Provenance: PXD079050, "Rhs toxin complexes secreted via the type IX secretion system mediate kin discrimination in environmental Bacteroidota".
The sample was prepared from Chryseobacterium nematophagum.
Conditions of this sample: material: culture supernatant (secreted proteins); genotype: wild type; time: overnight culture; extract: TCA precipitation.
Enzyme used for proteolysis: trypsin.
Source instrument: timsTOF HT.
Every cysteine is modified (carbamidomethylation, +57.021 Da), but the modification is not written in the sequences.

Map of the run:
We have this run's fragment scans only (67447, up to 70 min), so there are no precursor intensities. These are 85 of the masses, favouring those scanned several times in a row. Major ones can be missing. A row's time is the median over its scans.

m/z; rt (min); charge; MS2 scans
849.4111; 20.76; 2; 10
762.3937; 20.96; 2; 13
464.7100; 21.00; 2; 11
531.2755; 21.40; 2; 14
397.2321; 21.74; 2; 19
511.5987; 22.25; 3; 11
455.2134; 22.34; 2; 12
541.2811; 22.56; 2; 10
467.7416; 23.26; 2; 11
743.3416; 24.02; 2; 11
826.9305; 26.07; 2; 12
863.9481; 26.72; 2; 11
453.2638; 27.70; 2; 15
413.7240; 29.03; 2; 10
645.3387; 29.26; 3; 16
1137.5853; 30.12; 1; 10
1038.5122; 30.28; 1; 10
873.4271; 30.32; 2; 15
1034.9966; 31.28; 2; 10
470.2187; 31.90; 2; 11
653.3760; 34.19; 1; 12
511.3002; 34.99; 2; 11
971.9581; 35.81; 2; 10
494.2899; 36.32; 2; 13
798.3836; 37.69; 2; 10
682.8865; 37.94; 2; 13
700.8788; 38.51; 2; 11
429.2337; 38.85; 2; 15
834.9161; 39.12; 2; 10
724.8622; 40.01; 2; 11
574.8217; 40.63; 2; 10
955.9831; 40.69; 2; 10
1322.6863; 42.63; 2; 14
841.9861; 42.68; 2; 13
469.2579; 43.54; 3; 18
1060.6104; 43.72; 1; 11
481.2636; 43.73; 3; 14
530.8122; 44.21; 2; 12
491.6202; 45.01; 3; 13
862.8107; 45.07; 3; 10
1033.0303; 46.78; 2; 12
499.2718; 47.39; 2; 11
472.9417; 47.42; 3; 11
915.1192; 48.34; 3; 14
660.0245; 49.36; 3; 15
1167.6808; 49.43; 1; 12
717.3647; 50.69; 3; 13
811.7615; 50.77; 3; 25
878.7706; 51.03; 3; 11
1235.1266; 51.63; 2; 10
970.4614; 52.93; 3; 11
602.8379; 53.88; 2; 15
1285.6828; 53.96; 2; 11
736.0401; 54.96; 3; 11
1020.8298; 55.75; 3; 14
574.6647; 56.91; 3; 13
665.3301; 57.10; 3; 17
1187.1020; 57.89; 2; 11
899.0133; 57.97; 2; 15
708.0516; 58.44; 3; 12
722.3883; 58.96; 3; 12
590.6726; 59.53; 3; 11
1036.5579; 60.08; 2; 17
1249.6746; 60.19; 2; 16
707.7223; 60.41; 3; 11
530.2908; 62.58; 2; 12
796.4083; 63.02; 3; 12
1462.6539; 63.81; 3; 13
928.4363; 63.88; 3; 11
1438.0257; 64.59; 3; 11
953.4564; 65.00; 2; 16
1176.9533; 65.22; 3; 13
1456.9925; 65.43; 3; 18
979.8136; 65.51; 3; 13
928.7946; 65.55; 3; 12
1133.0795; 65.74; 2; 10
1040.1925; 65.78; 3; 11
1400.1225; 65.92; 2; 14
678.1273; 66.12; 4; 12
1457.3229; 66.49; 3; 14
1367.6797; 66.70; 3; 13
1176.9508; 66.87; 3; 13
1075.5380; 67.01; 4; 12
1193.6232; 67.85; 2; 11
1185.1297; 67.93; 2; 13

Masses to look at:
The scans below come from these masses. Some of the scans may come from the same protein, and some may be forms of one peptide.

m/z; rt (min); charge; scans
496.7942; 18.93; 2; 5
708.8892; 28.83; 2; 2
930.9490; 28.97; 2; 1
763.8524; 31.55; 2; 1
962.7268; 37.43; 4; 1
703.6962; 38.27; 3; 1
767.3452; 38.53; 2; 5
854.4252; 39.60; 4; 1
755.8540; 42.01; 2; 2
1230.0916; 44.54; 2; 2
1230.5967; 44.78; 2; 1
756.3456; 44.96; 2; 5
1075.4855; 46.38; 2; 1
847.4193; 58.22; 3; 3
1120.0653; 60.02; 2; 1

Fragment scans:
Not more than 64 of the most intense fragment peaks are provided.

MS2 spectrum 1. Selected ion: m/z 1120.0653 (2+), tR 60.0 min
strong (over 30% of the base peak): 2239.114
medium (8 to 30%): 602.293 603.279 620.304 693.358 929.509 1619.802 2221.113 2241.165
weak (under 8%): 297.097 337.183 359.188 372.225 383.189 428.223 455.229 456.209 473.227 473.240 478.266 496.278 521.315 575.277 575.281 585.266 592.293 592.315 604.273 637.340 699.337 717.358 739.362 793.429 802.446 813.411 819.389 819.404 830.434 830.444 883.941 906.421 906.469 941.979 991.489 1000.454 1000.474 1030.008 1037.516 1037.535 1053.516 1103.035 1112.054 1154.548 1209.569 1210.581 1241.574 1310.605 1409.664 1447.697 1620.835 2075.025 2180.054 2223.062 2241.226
Interpreted peaks: [(521.315, "y4"), (693.358, "y6"), (906.469, "y8"), (1037.516, "y9"), (1209.569, "y11"), (1310.605, "y12"), (1409.664, "y13"), (1619.802, "y15"), (883.941, "y16²⁺"), (991.489, "y18²⁺"), (359.188, "b4"), (473.240, "b5"), (620.304, "b6"), (717.358, "b7"), (830.444, "b8"), (929.509, "b9"), (1447.697, "b14"), (455.229, "b5-H2O"), (456.209, "b5-NH3"), (602.293, "b6-H2O"), (603.279, "b6-NH3"), (699.337, "b7-H2O"), (813.411, "b8-NH3"), (802.446, "a8"), (2239.114, "prec")]
Peptide candidates: {"SGLTNFPIVTGDMNVGDNKLF": 0.99}
Source protein: DUF4270 family protein (D1632_15710, A0A3M7L9W1)

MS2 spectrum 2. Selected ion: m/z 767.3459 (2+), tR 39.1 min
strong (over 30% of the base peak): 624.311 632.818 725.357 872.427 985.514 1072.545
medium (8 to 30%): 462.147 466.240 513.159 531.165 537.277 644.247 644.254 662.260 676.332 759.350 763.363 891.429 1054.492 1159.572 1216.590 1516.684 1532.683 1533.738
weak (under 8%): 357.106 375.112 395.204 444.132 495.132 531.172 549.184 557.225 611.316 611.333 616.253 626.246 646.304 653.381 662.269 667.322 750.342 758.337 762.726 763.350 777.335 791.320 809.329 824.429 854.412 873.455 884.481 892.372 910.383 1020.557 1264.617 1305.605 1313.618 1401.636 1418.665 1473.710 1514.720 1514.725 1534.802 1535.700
Interpreted peaks: [(395.204, "y3"), (466.240, "y4"), (537.277, "y5"), (624.311, "y6"), (725.357, "y7"), (872.427, "y8"), (985.514, "y9"), (1072.545, "y10"), (1159.572, "y11"), (1216.590, "y12"), (1418.665, "y14"), (375.112, "b4"), (462.147, "b5"), (549.184, "b6"), (662.260, "b7"), (809.329, "b8"), (910.383, "b9"), (854.412, "y8-H2O"), (1313.618, "y13-H2O"), (1401.636, "y14-NH3"), (357.106, "b4-H2O"), (444.132, "b5-H2O"), (531.165, "b6-H2O"), (644.254, "b7-H2O"), (791.320, "b8-H2O"), (892.372, "b9-H2O"), (758.337, "prec-H2O²⁺")]
Peptide candidates: {"DSDGSSLFTSAAGYR": 0.99}
Source protein: DUF4270 family protein (D1632_15710, A0A3M7L9W1)

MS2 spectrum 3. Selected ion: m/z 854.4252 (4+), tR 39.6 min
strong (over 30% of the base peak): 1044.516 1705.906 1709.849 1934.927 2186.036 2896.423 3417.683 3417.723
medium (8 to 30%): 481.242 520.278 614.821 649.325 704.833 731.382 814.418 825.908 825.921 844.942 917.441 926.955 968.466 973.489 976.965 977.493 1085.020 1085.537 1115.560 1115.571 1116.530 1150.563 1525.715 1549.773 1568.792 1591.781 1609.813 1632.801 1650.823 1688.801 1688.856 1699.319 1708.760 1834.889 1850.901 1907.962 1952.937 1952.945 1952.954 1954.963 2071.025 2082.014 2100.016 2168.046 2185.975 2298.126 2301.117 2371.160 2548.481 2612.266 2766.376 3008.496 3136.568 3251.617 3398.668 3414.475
Interpreted peaks: [(481.242, "y4"), (731.382, "y6"), (973.489, "y9"), (1044.516, "y10"), (1115.560, "y11"), (614.821, "y12²⁺"), (2766.376, "y26"), (3008.496, "y28"), (3136.568, "y29"), (1568.792, "y29²⁺"), (3251.617, "y30"), (520.278, "b4"), (649.325, "b5"), (1688.801, "b15"), (1952.937, "b17"), (976.965, "b17²⁺"), (2100.016, "b18"), (1150.563, "b20²⁺"), (2371.160, "b21"), (1709.849, "y16-NH3"), (1116.530, "b10-H2O"), (1834.889, "b16-NH3"), (917.441, "b16-H2O²⁺"), (1934.927, "b17-H2O"), (968.466, "b17-NH3²⁺"), (2082.014, "b18-H2O"), (1085.020, "b19-H2O²⁺")]
Peptide candidates: {"YDKIENGVNTRPQ(deam)ATYTFSLAAGNAHIGNYK": 0.40, "YDKIEN(deam)GVNTRPQATYTFSLAAGNAHIGNYK": 0.35, "YDKIENGVN(deam)TRPQATYTFSLAAGNAHIGNYK": 0.10}
The doubt is over which residue is modified.
Source protein: DUF4270 family protein (D1632_15710, A0A3M7L9W1)

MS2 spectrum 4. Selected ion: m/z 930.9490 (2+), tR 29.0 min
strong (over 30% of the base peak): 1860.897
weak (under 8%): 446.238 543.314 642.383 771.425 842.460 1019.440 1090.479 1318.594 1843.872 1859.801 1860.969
Interpreted peaks: [(446.238, "y4"), (1019.440, "y10"), (1090.479, "y11"), (1318.594, "y13"), (543.314, "b5"), (642.383, "b6"), (771.425, "b7"), (842.460, "b8"), (1860.897, "prec")]
Peptide candidates: {"SVKDLVEAGADNTDNANK": 0.90}
Source protein: DUF4270 family protein (D1632_15710, A0A3M7L9W1)

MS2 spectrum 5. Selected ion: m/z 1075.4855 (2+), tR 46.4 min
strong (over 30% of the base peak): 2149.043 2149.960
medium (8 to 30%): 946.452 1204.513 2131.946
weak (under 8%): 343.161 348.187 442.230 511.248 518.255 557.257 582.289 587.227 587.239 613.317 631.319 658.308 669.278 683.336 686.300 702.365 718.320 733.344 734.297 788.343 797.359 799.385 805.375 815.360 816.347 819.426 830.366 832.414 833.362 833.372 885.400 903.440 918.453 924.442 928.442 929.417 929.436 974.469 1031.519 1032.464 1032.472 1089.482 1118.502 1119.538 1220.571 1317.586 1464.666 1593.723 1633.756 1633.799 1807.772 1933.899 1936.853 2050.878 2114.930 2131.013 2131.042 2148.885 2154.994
Interpreted peaks: [(348.187, "y3"), (511.248, "y4"), (582.289, "y5"), (683.336, "y6"), (885.400, "y8"), (1032.464, "y9"), (1089.482, "y10"), (1204.513, "y11"), (1317.586, "y12"), (1464.666, "y13"), (1593.723, "y14"), (797.359, "y14²⁺"), (1936.853, "y17"), (2050.878, "y18"), (343.161, "b3"), (442.230, "b4"), (557.257, "b5"), (686.300, "b6"), (833.372, "b7"), (946.452, "b8"), (1118.502, "b10"), (788.343, "y14-H2O²⁺"), (669.278, "b6-NH3"), (815.360, "b7-H2O"), (816.347, "b7-NH3"), (928.442, "b8-H2O"), (929.417, "b8-NH3"), (658.308, "a6"), (805.375, "a7"), (918.453, "a8"), (2149.960, "prec")]
Peptide candidates: {"VNEVDEFLN(deam)GFSDTAYSNK": 0.99}
Source protein: DUF4270 family protein (D1632_15710, A0A3M7L9W1)

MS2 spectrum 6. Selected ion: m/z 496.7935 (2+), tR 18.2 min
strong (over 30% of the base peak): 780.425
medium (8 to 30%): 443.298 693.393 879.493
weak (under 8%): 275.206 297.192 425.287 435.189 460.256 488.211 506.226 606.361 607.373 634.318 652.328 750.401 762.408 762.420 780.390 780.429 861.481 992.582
Interpreted peaks: [(275.206, "y2"), (443.298, "y4"), (606.361, "y5"), (693.393, "y6"), (780.425, "y7"), (879.493, "y8"), (425.287, "y4-H2O"), (762.420, "y7-H2O"), (861.481, "y8-H2O"), (992.582, "prec"), (297.192, "PAK internal"), (435.189, "SSYP internal"), (460.256, "YPAK internal")]
Peptide candidates: {"IVSSYPAKK": 0.99}
Source protein: DUF4270 family protein (D1632_15710, A0A3M7L9W1)

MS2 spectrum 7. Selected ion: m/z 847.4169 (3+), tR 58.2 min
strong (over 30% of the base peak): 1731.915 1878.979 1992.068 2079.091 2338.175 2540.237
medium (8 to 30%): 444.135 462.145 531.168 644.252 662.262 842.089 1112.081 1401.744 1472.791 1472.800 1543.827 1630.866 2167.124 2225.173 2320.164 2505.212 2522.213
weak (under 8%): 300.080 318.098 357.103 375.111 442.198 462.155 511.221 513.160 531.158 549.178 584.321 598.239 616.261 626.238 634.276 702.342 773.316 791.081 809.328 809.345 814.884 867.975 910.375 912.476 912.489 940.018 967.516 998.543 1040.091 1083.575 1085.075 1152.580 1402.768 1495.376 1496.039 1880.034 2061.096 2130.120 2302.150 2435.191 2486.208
Against scan 2, this peptide measures about 1006.55 Da heavier. Recurring here: scan 2's b4, b5, b6, b7, b8 and b9. Moved by the same mass: scan 2's y3 to 1401.744 (y12 here), y4 to 1472.791 (y13 here), y5 to 1543.827 (y14 here), y6 to 1630.866 (y15 here), y7 to 1731.915 (y16 here).
Interpreted peaks: [(702.342, "y6"), (912.489, "y8"), (1401.744, "y12"), (1472.791, "y13"), (1543.827, "y14"), (1630.866, "y15"), (1731.915, "y16"), (1878.979, "y17"), (1992.068, "y18"), (2079.091, "y19"), (1083.575, "y20²⁺"), (1112.081, "y21²⁺"), (2338.175, "y22"), (318.098, "b3"), (375.111, "b4"), (462.145, "b5"), (549.178, "b6"), (662.262, "b7"), (809.328, "b8"), (910.375, "b9"), (814.884, "b16²⁺"), (2061.096, "y19-H2O"), (2320.164, "y22-H2O"), (300.080, "b3-H2O"), (357.103, "b4-H2O"), (444.135, "b5-H2O"), (531.168, "b6-H2O"), (644.252, "b7-H2O"), (2540.237, "prec")]
Peptide candidates: {"DSDGSSLFTSAAGYRIPLSSSFFK": 0.99}
Source protein: DUF4270 family protein (D1632_15710, A0A3M7L9W1)

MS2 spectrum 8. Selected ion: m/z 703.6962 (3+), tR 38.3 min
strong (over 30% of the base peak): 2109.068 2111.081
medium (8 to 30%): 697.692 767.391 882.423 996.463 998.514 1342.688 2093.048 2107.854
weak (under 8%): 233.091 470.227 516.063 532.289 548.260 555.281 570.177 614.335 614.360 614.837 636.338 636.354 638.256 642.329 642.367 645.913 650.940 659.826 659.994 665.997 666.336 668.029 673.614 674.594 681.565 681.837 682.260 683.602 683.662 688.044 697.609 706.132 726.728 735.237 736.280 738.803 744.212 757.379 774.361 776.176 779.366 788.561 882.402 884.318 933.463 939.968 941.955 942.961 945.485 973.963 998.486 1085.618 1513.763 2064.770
Interpreted peaks: [(636.354, "y5"), (767.391, "y6"), (882.423, "y7"), (996.463, "y8"), (555.281, "y9²⁺"), (941.955, "y16²⁺"), (998.486, "y17²⁺"), (614.335, "b11²⁺"), (1342.688, "b12"), (532.289, "y4-NH3"), (697.692, "prec-H2O³⁺"), (2109.068, "prec"), (614.837, "b11²⁺ isotope")]
Peptide candidates: {"IIDKKGQ(deam)SELNDMSNFIR": 0.80}
Source protein: DUF4270 family protein (D1632_15710, A0A3M7L9W1), if the peptide is right

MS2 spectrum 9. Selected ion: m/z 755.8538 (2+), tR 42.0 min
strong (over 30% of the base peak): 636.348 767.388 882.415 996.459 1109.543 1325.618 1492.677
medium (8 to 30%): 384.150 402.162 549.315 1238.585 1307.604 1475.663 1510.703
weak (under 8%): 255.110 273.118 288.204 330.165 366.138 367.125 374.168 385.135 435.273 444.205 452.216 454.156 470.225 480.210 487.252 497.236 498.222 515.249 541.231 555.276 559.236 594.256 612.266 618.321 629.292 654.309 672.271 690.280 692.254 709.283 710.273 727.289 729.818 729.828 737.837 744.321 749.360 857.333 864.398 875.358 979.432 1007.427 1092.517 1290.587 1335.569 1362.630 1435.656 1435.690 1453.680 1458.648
Interpreted peaks: [(288.204, "y2"), (435.273, "y3"), (549.315, "y4"), (636.348, "y5"), (767.388, "y6"), (882.415, "y7"), (996.459, "y8"), (1109.543, "y9"), (555.276, "y9²⁺"), (1238.585, "y10"), (1325.618, "y11"), (1453.680, "y12"), (273.118, "b3"), (402.162, "b4"), (515.249, "b5"), (629.292, "b6"), (744.321, "b7"), (875.358, "b8"), (864.398, "y7-H2O"), (979.432, "y8-NH3"), (1092.517, "y9-NH3"), (1307.604, "y11-H2O"), (654.309, "y11-H2O²⁺"), (1435.656, "y12-H2O"), (255.110, "b3-H2O"), (384.150, "b4-H2O"), (385.135, "b4-NH3"), (497.236, "b5-H2O"), (498.222, "b5-NH3"), (612.266, "b6-NH3"), (727.289, "b7-NH3"), (374.168, "a4"), (487.252, "a5"), (1510.703, "prec"), (330.165, "SEL internal")]
Peptide candidates: {"GQSELNDMSNFIR": 0.99}
Source protein: DUF4270 family protein (D1632_15710, A0A3M7L9W1)

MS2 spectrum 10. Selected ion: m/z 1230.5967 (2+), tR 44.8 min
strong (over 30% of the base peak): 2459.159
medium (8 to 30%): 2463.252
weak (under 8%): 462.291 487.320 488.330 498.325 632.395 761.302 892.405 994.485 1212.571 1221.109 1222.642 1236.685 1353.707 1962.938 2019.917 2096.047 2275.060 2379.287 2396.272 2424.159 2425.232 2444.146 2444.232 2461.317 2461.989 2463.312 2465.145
Interpreted peaks: [(462.291, "y4"), (632.395, "y6"), (1353.707, "y13"), (892.405, "b8"), (761.302, "b7-H2O")]
Peptide candidates: {"EYATGQEIGSADFTGN(deam)VSAVTITK": 0.40, "EYATGQEIGSADFTGNVSAVTITK at M+1": 0.15}
The 1 Da shift has two readings: isotope or deamidation.
Source protein: DUF4270 family protein (D1632_15710, A0A3M7L9W1), if the peptide is right

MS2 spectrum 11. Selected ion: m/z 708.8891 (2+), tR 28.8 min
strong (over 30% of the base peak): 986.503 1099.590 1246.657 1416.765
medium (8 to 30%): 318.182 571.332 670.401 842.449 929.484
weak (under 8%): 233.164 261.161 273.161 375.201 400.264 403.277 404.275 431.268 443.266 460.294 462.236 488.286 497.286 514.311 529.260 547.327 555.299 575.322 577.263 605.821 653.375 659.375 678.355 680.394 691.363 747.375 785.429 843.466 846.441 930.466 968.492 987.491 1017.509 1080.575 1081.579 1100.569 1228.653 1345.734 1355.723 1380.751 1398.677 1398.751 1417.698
Interpreted peaks: [(400.264, "y3"), (514.311, "y4"), (571.332, "y5"), (670.401, "y6"), (785.429, "y7"), (842.449, "y8"), (929.484, "y9"), (986.503, "y10"), (1099.590, "y11"), (1246.657, "y12"), (1345.734, "y13"), (318.182, "b3"), (431.268, "b4"), (488.286, "b5"), (575.322, "b6"), (747.375, "b8"), (846.441, "b9"), (1017.509, "b11"), (497.286, "y4-NH3"), (653.375, "y6-NH3"), (968.492, "y10-H2O"), (1081.579, "y11-H2O"), (1228.653, "y12-H2O"), (460.294, "a5"), (547.327, "a6"), (1416.765, "prec"), (233.164, "FI-CO internal"), (261.161, "FI internal")]
Peptide candidates: {"AVFIGSGDVGNPKR": 0.99}
Source protein: DUF4270 family protein (D1632_15710, A0A3M7L9W1)

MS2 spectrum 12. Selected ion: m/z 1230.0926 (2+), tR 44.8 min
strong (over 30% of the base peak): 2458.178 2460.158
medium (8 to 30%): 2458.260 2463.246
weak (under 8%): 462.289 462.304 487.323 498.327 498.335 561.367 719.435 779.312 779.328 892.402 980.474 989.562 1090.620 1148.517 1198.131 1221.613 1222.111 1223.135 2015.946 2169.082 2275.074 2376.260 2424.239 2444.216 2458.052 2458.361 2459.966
Interpreted peaks: [(462.289, "y4"), (561.367, "y5"), (719.435, "y7"), (989.562, "y10"), (1090.620, "y11"), (779.328, "b7"), (892.402, "b8"), (1221.613, "prec-NH3²⁺"), (1222.111, "prec-NH3²⁺ isotope")]
Peptide candidates: {"EYATGQEIGSADFTGNVSAVTITK": 0.90}
Source protein: DUF4270 family protein (D1632_15710, A0A3M7L9W1)

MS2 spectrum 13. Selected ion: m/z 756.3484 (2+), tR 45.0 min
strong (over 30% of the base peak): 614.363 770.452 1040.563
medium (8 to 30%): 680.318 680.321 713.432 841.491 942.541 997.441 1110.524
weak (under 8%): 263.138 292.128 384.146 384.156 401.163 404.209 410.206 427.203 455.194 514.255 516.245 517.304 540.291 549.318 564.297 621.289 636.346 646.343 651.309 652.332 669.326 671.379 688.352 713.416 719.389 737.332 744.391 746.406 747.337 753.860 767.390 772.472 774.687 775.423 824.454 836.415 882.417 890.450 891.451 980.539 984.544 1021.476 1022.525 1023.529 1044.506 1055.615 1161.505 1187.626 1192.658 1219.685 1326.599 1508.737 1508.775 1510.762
Compared with scan 9, this peptide measures about 0.99 Da heavier. The peaks in common include scan 9's y4, y5, y6 and y7. Moved by the same mass: scan 9's y8 to 997.441, y9 to 1110.524, y11 to 1326.599.
Interpreted peaks: [(549.318, "y4"), (636.346, "y5"), (767.390, "y6"), (882.417, "y7"), (997.441, "y8"), (1110.524, "y9"), (1326.599, "y11"), (747.337, "prec-H2O²⁺")]
Peptide candidates: {"GQSELN(deam)DMSNFIR": 0.90}
Source protein: DUF4270 family protein (D1632_15710, A0A3M7L9W1)

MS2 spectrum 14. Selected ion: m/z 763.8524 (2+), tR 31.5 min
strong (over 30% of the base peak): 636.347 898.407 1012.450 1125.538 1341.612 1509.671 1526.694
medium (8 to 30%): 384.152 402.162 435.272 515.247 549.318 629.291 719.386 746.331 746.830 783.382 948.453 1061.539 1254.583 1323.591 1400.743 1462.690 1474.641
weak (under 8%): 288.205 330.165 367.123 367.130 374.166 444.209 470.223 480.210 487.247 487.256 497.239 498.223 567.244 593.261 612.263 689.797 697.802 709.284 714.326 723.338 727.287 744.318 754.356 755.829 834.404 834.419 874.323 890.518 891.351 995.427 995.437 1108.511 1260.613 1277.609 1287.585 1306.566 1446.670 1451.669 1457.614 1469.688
Against scan 9, the neutral mass is about 16.00 Da heavier. Recurring here: scan 9's b4, b5, b6, b7, y2, y3, y4 and y5. Moved by the same mass: scan 9's b8 to 891.351, y6 to 783.382, y7 to 898.407, y8 to 1012.450, y9 to 1125.538.
Interpreted peaks: [(288.205, "y2"), (435.272, "y3"), (549.318, "y4"), (636.347, "y5"), (783.382, "y6"), (898.407, "y7"), (1012.450, "y8"), (1125.538, "y9"), (1254.583, "y10"), (1341.612, "y11"), (1469.688, "y12"), (402.162, "b4"), (515.247, "b5"), (629.291, "b6"), (744.318, "b7"), (891.351, "b8"), (719.386, "y6-CH4SO"), (948.453, "y8-CH4SO"), (995.427, "y8-NH3"), (1061.539, "y9-CH4SO"), (1108.511, "y9-NH3"), (1277.609, "y11-CH4SO"), (1323.591, "y11-H2O"), (1451.669, "y12-H2O"), (384.152, "b4-H2O"), (497.239, "b5-H2O"), (498.223, "b5-NH3"), (612.263, "b6-NH3"), (727.287, "b7-NH3"), (874.323, "b8-NH3"), (374.166, "a4"), (1526.694, "prec"), (330.165, "SEL internal"), (444.209, "SELN internal")]
Peptide candidates: {"GQSELNDM(ox)SNFIR": 0.99}
Source protein: DUF4270 family protein (D1632_15710, A0A3M7L9W1)

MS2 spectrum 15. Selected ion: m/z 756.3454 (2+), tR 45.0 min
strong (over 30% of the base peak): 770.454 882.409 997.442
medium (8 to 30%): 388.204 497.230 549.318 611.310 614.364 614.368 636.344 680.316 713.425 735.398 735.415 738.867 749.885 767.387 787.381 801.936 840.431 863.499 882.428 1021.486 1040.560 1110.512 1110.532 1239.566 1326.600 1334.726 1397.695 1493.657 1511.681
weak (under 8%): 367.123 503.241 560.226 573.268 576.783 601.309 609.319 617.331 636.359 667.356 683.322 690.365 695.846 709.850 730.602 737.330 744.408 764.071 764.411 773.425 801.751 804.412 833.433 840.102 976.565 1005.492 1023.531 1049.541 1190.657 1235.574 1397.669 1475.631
The same precursor as scan 13 and at about the same time. Shared peaks include scan 13's y4, y5, y6, y7, y8, y9 and y11.
Interpreted peaks: [(549.318, "y4"), (636.344, "y5"), (767.387, "y6"), (882.409, "y7"), (997.442, "y8"), (1110.532, "y9"), (1239.566, "y10"), (1326.600, "y11"), (497.230, "b5-H2O"), (1511.681, "prec")]
Peptide candidates: {"GQSELN(deam)DMSNFIR": 0.99}
Source protein: DUF4270 family protein (D1632_15710, A0A3M7L9W1)

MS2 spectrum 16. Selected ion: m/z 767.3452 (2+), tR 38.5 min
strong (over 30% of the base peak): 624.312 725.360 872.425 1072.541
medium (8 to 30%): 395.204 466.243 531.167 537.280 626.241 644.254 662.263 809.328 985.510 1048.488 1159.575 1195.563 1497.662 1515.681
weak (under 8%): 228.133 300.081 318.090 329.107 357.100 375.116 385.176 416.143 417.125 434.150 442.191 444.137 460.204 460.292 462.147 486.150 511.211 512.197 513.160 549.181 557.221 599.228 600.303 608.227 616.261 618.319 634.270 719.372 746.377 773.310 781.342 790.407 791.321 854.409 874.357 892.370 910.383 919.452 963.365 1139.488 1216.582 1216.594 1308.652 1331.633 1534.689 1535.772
The same precursor as scan 2. Shared peaks include scan 2's y5, y6, y7, y8, y9, y10, y11 and y12.
Interpreted peaks: [(395.204, "y3"), (466.243, "y4"), (537.280, "y5"), (624.312, "y6"), (725.360, "y7"), (872.425, "y8"), (985.510, "y9"), (1072.541, "y10"), (1159.575, "y11"), (1216.594, "y12"), (1331.633, "y13"), (318.090, "b3"), (375.116, "b4"), (462.147, "b5"), (549.181, "b6"), (662.263, "b7"), (809.328, "b8"), (910.383, "b9"), (1139.488, "b12"), (854.409, "y8-H2O"), (300.081, "b3-H2O"), (357.100, "b4-H2O"), (444.137, "b5-H2O"), (531.167, "b6-H2O"), (644.254, "b7-H2O"), (791.321, "b8-H2O"), (892.370, "b9-H2O"), (434.150, "a5"), (634.270, "a7"), (781.342, "a8")]
Peptide candidates: {"DSDGSSLFTSAAGYR": 0.99}
Source protein: DUF4270 family protein (D1632_15710, A0A3M7L9W1)

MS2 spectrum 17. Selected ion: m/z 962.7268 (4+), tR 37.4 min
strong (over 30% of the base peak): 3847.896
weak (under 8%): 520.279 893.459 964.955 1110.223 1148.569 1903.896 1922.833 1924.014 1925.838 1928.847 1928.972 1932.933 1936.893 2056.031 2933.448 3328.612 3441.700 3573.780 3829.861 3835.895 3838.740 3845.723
Interpreted peaks: [(3328.612, "y30"), (1110.223, "y30³⁺"), (3441.700, "y31"), (520.279, "b4"), (2933.448, "b27"), (3847.896, "prec")]
Peptide candidates: {"YDKIENGVNTRPQATYTFSLAAGNAHIGNYKYDR": 0.60}
Source protein: DUF4270 family protein (D1632_15710, A0A3M7L9W1), if the peptide is right

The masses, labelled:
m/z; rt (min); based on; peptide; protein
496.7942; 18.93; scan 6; IVSSYPAKK; DUF4270 family protein (A0A3M7L9W1)
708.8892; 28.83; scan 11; AVFIGSGDVGNPKR; DUF4270 family protein (A0A3M7L9W1)
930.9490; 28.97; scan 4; SVKDLVEAGADNTDNANK; DUF4270 family protein (A0A3M7L9W1)
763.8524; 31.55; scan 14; GQSELNDM(ox)SNFIR; DUF4270 family protein (A0A3M7L9W1)
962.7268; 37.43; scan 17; YDKIENGVNTRPQATYTFSLAAGNAHIGNYKYDR (uncertain); DUF4270 family protein (A0A3M7L9W1), if the peptide is right
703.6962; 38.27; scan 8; IIDKKGQ(deam)SELNDMSNFIR (uncertain); DUF4270 family protein (A0A3M7L9W1), if the peptide is right
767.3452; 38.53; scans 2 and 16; DSDGSSLFTSAAGYR; DUF4270 family protein (A0A3M7L9W1)
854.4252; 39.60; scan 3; YDKIENGVNTRPQ(deam)ATYTFSLAAGNAHIGNYK (site uncertain); DUF4270 family protein (A0A3M7L9W1)
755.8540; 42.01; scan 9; GQSELNDMSNFIR; DUF4270 family protein (A0A3M7L9W1)
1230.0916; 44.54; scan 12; EYATGQEIGSADFTGNVSAVTITK; DUF4270 family protein (A0A3M7L9W1)
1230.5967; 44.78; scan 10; EYATGQEIGSADFTGN(deam)VSAVTITK (only a guess); DUF4270 family protein (A0A3M7L9W1), if the peptide is right
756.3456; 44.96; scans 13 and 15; GQSELN(deam)DMSNFIR; DUF4270 family protein (A0A3M7L9W1)
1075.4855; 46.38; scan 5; VNEVDEFLN(deam)GFSDTAYSNK; DUF4270 family protein (A0A3M7L9W1)
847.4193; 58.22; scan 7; DSDGSSLFTSAAGYRIPLSSSFFK; DUF4270 family protein (A0A3M7L9W1)
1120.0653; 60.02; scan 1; SGLTNFPIVTGDMNVGDNKLF; DUF4270 family protein (A0A3M7L9W1)

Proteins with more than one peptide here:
- Scans 1, 2, 3, 4, 5, 6, 7, 9, 11, 12, 13, 14, 15 and 16: 10 peptides of DUF4270 family protein (D1632_15710, A0A3M7L9W1). These scans cover residues 151-159, 172-238, 246-258, 290-320, 324-344, 450-467 and 499-512 of its 522 residues. Scans 8, 10 and 17 may belong here too.